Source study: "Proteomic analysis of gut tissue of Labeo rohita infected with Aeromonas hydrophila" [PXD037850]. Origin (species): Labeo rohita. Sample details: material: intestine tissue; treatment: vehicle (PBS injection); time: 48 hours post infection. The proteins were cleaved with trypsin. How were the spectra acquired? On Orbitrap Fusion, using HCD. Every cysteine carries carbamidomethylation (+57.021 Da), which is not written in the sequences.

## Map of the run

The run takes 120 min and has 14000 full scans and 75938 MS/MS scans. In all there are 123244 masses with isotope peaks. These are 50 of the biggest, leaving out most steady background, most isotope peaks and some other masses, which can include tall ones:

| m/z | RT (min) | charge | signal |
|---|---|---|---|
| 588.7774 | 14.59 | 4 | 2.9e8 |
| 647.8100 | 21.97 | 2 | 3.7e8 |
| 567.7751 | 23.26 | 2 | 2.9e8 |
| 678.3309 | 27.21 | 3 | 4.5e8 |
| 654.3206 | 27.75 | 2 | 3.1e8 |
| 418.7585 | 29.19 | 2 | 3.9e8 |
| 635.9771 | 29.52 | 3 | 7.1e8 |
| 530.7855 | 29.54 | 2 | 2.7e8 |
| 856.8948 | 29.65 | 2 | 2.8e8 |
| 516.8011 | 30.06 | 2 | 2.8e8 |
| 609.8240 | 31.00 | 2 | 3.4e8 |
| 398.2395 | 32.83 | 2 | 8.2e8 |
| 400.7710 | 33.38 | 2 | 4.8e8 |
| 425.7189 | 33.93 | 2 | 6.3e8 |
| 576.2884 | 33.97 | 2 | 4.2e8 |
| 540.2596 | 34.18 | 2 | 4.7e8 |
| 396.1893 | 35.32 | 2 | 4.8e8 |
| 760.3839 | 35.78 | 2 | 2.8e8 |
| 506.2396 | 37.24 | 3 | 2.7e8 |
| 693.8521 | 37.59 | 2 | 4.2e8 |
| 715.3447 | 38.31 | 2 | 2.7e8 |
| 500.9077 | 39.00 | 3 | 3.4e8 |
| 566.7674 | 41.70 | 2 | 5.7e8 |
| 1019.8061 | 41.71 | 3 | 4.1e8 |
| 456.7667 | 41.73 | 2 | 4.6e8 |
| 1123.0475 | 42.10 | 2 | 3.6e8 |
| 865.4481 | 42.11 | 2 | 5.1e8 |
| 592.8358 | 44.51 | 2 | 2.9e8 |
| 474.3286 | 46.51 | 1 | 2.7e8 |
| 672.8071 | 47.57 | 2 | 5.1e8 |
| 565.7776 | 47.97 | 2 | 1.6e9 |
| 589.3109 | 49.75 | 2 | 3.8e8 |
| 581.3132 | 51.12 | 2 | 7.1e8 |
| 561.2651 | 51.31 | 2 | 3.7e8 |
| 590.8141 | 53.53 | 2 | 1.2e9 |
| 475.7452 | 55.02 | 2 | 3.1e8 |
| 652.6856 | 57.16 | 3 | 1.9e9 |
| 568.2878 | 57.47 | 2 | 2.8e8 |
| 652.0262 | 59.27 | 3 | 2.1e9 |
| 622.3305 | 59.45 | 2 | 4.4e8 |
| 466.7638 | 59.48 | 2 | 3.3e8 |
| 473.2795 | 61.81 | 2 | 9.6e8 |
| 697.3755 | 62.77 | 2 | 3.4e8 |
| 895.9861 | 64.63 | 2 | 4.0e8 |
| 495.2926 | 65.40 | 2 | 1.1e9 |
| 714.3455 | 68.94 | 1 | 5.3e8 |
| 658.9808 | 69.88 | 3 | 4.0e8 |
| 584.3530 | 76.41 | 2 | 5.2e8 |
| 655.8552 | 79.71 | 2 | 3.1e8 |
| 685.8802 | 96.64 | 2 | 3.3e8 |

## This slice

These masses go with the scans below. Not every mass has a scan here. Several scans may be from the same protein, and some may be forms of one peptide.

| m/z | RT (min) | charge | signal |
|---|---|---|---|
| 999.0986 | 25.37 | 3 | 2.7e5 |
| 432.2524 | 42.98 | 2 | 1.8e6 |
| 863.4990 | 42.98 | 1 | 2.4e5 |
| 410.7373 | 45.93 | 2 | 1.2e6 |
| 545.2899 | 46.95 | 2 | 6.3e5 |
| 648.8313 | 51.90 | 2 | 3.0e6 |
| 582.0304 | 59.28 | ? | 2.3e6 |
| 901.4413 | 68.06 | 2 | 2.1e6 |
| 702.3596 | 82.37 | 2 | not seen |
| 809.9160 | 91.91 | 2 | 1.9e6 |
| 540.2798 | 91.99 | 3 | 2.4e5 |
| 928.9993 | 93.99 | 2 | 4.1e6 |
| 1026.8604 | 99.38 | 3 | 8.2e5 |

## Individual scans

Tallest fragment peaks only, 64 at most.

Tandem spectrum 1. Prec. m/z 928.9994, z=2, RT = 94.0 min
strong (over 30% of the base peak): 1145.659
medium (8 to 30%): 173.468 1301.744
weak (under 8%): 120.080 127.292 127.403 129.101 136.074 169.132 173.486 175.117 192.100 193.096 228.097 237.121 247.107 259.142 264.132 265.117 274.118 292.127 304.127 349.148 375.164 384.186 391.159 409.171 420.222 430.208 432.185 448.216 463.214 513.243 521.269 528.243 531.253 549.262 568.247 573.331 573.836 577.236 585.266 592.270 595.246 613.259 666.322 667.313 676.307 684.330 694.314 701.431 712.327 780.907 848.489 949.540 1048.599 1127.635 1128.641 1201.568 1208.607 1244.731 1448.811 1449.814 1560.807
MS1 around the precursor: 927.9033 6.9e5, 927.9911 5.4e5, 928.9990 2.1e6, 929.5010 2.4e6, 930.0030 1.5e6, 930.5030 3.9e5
Ions assigned: 175.12 = y1 +R, 701.43 = y6, 848.49 = y7 +F, 949.54 = y8 +T, 1048.60 = y9 +V, 1145.66 = y10 +P, 573.33 = y10++, 1244.73 = y11 +V, 1301.74 = y12 +G, 1448.81 = y13 +F, 265.12 = b2 +YT, 409.17 = b4 +GS, 613.26 = b6 +FG, 712.33 = b7 +V, 1127.64 = y10-H2O, 1128.64 = y10-NH3, 247.11 = b2-H2O, 304.13 = b3-H2O, 391.16 = b4-H2O, 595.25 = b6-H2O, 694.31 = b7-H2O, 237.12 = a2, 585.27 = a6, 684.33 = a7, 274.12 = int. GSF-H2O, 292.13 = int. GSF, 349.15 = int. FSN, 448.22 = int. FSNV, 120.08 = immonium F, 136.07 = immonium Y, 573.84 = y10++ 13C, 1449.81 = y13 13C
ID: YTGSFGVPVTFSNVLLR
Conf.: 0.99

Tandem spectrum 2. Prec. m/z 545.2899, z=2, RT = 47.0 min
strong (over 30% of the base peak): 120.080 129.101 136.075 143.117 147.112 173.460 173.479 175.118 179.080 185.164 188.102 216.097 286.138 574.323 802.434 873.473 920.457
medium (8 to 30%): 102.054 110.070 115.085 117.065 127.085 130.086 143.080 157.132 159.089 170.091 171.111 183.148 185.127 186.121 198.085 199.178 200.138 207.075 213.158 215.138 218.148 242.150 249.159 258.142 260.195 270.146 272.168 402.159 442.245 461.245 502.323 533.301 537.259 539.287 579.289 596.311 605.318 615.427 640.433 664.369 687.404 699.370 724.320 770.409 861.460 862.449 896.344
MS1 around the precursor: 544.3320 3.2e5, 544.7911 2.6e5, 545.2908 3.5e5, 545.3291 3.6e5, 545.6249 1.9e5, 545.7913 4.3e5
Ions assigned: no ion series assigned
ID: unknown

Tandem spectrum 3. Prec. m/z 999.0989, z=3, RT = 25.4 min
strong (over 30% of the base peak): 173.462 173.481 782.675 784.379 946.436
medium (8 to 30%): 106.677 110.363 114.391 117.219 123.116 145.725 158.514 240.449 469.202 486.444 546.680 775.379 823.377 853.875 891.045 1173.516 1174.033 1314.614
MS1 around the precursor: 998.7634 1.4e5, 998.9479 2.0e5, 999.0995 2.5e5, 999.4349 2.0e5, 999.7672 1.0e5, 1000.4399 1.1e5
Ions assigned: no ion series assigned
ID: unidentified

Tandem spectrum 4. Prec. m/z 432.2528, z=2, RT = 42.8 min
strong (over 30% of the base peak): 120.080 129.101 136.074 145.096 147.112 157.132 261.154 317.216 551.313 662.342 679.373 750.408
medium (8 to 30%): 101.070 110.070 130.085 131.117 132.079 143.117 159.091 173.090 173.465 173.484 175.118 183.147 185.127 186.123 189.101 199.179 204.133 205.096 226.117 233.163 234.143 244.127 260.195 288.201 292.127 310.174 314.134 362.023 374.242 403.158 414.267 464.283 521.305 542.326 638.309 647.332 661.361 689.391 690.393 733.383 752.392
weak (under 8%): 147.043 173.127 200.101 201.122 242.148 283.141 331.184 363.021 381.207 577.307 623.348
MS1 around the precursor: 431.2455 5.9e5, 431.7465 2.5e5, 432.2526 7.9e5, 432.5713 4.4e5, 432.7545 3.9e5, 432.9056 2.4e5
Ions assigned: 147.11 = y1 +K, 260.20 = y2 +L, 317.22 = y3 +G, 464.28 = y4 +F, 551.31 = y5 +S, 679.37 = y6 +Q, 750.41 = y7 +A, 185.13 = b2 +IA, 129.10 = y1-H2O, 130.09 = y1-NH3, 661.36 = y6-H2O, 662.34 = y6-NH3, 331.18 = y6-H2O++, 733.38 = y7-NH3, 157.13 = a2, 200.10 = int. AQ, 205.10 = int. FG, 292.13 = int. SFG, 101.07 = immonium Q, 120.08 = immonium F
ID: IAQSFGLK
Conf.: 0.99

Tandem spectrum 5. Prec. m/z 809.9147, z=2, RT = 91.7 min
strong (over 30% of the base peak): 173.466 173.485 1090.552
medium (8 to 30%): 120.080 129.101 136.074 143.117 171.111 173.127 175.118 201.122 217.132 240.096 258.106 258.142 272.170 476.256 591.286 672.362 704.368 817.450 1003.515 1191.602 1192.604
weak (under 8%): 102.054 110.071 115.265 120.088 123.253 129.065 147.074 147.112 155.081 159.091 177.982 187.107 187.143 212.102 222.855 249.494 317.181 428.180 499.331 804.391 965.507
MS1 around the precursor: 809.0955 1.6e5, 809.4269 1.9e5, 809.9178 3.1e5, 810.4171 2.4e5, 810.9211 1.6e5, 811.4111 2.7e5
Ions assigned: 175.12 = y1 +R, 272.17 = y2 +P, 476.26 = y4 +GF, 591.29 = y5 +D, 704.37 = y6 +L, 817.45 = y7 +L, 1090.55 = y9 +SW, 1191.60 = y10 +T, 171.11 = b2 +GI, 143.12 = a2, 102.05 = immonium E, 120.08 = immonium F, 159.09 = immonium W, 1192.60 = y10 13C
ID: GIEQTSWLLDGFPR
Conf.: 0.99

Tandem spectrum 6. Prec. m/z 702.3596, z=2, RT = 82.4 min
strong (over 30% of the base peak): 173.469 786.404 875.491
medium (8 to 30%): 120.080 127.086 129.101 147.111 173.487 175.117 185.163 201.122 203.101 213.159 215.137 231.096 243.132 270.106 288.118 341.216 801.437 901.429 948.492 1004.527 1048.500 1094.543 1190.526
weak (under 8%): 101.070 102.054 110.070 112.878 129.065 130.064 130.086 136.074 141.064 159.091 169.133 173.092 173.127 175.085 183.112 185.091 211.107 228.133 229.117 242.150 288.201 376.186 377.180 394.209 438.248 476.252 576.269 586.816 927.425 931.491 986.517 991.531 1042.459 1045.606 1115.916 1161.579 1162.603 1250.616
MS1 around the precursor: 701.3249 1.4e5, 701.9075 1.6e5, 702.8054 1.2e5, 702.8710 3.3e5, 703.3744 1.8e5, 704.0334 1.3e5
Ions assigned: 175.12 = y1 +R, 576.27 = y5, 786.40 = y7 +PL, 901.43 = y8 +D, 1048.50 = y9 +F, 1161.58 = y10 +L, 243.13 = b2 +EL, 986.52 = b9, 102.05 = a1, 215.14 = a2, 376.19 = int. LFD, 120.08 = immonium F
ID: ELLFDPLGTNER
Conf.: 0.85
Alternatives: anything else [0.15]

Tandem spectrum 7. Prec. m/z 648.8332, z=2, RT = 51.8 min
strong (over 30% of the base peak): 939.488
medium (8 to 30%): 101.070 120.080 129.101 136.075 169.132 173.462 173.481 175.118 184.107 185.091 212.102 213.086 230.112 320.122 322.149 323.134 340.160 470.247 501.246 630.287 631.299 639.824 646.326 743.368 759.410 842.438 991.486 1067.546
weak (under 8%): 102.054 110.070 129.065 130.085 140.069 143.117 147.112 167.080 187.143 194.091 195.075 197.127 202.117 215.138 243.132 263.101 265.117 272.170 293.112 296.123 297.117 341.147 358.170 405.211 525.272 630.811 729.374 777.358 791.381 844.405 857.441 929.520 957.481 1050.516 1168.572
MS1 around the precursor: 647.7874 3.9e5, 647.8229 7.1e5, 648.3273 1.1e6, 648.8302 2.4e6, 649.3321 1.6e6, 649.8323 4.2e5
Ions assigned: 175.12 = y1 +R, 501.25 = y3 +YY, 630.29 = y4 +E, 743.37 = y5 +L, 842.44 = y6 +V, 939.49 = y7 +P, 470.25 = y7++, 1067.55 = y8 +Q, 230.11 = b2 +QT, 358.17 = b3 +Q, 1050.52 = y8-NH3, 525.27 = y8-H2O++, 212.10 = b2-H2O, 213.09 = b2-NH3, 340.16 = b3-H2O, 341.15 = b3-NH3, 101.07 = a1, 202.12 = a2, 639.82 = p-H2O++, 169.13 = int. PV-CO, 197.13 = int. PV, 215.14 = int. LE-CO, 243.13 = int. LE, 265.12 = int. EY-CO, 293.11 = int. EY, 102.05 = immonium E, 136.08 = immonium Y
ID: QTQPVLEYYR
Conf.: 0.99

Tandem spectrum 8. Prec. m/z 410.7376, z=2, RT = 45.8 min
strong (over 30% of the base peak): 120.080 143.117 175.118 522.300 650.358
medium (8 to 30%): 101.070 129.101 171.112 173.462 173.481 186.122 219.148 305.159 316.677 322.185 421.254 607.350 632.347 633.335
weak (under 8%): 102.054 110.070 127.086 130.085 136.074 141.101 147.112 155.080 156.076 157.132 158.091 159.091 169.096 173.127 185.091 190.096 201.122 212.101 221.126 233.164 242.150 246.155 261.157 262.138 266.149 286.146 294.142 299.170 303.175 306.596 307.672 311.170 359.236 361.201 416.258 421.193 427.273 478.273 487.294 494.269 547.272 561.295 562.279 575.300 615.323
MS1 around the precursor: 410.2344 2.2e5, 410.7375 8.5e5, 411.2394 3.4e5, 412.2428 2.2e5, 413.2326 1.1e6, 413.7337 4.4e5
Ions assigned: 175.12 = y1 +R, 322.19 = y2 +F, 421.25 = y3 +V, 522.30 = y4 +T, 650.36 = y5 +Q, 171.11 = b2 +GL, 299.17 = b3 +Q, 158.09 = y1-NH3, 305.16 = y2-NH3, 632.35 = y5-H2O, 633.34 = y5-NH3, 316.68 = y5-H2O++, 143.12 = a2, 173.13 = int. TV-CO, 201.12 = int. TV, 242.15 = int. LQ, 101.07 = immonium Q, 120.08 = immonium F
ID: GLQTVFR
Conf.: 0.98

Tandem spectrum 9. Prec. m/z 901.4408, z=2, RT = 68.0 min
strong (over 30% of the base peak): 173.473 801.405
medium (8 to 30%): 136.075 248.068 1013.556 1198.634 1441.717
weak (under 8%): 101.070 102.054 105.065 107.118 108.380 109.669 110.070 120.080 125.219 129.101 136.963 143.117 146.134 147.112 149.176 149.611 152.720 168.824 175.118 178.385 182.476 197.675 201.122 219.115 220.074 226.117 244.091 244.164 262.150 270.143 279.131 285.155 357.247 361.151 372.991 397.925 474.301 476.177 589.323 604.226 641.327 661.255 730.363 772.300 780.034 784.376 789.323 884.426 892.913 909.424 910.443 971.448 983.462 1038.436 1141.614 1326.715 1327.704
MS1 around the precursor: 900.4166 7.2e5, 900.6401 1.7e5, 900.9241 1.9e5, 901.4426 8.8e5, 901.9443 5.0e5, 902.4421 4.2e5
Ions assigned: 175.12 = y1 +R, 262.15 = y2 +S, 474.30 = y4 +VI, 589.32 = y5 +D, 801.41 = y7 +PD, 1013.56 = y9 +LV, 1141.61 = y10 +Q, 1198.63 = y11 +G, 1441.72 = y13 +DQ, 248.07 = b2 +SC, 361.15 = b3 +I, 476.18 = b4 +D, 661.26 = b6 +QG, 789.32 = b7 +Q, 784.38 = y7-NH3, 983.46 = b9-H2O, 220.07 = a2, 892.91 = p-NH3++, 201.12 = int. IS, 244.09 = int. DQ, 101.07 = immonium Q
ID: SCIDQGQLVPDDVISR
Conf.: 0.99

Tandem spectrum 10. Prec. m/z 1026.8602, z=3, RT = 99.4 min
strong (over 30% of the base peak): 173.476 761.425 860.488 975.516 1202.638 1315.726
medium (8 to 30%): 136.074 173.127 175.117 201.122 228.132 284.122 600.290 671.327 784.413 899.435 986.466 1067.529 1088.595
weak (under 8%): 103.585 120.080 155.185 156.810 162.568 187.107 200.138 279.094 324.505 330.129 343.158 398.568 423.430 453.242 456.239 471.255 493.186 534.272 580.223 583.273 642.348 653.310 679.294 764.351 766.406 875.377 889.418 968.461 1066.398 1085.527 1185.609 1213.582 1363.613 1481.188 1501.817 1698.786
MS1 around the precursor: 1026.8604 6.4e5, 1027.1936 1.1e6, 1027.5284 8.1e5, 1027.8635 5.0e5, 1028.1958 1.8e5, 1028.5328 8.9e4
Ions assigned: 175.12 = y1 +R, 761.43 = y6, 860.49 = y7 +V, 975.52 = y8 +D, 1088.60 = y9 +L, 1202.64 = y10 +N, 1315.73 = y11 +I, 1501.82 = y13 +SV, 201.12 = b2 +TV, 471.26 = b5 +AQA, 600.29 = b6 +E, 671.33 = b7 +A, 784.41 = b8 +L, 899.44 = b9 +D, 986.47 = b10 +S, 1085.53 = b11 +V, 1363.61 = b13 +YD, 1185.61 = y10-NH3, 453.24 = b5-H2O, 653.31 = b7-H2O, 766.41 = b8-H2O, 968.46 = b10-H2O, 1067.53 = b11-H2O, 173.13 = a2, 187.11 = int. SV, 200.14 = int. IN-CO, 228.13 = int. IN, 279.09 = int. YD, 343.16 = int. NLD, 456.24 = int. INLD, 493.19 = int. YDVD, 120.08 = immonium F, 136.07 = immonium Y
ID: TVAQAEALDSVYDVDSVINLDVPFQTIR
Conf.: 0.99

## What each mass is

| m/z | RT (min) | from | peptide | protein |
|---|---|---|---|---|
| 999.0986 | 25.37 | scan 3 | unknown | - |
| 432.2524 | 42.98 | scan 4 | IAQSFGLK | AK3 |
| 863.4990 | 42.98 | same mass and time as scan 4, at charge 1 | IAQSFGLK | AK3 |
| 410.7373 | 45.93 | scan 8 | GLQTVFR | AK3 |
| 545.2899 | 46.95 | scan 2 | unknown | - |
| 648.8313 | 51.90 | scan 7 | QTQPVLEYYR | AK3 |
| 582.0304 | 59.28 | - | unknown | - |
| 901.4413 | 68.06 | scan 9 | SCIDQGQLVPDDVISR | AK3 |
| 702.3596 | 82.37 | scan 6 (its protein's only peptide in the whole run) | ELLFDPLGTNER | Zinc finger CCCH domain-containing protein 7B (A0ABQ8M8D2) (rests on one peptide) |
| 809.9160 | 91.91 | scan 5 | GIEQTSWLLDGFPR | AK3 |
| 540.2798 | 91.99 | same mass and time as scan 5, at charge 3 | GIEQTSWLLDGFPR | AK3 |
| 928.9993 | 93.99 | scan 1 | YTGSFGVPVTFSNVLLR | NADH dehydrogenase [ubiquinone] 1 beta subcomplex subunit 3 (A0A498LJ72) |
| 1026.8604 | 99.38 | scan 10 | TVAQAEALDSVYDVDSVINLDVPFQTIR | AK3 |

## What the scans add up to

- Scans 4, 5, 7, 8, 9 and 10: 6 peptides of GTP:AMP phosphotransferase AK3, mitochondrial (AK3, A0ABQ8MBJ5). These scans cover residues 2-8, 26-33, 57-72, 80-121 and 178-187 of its 225 residues.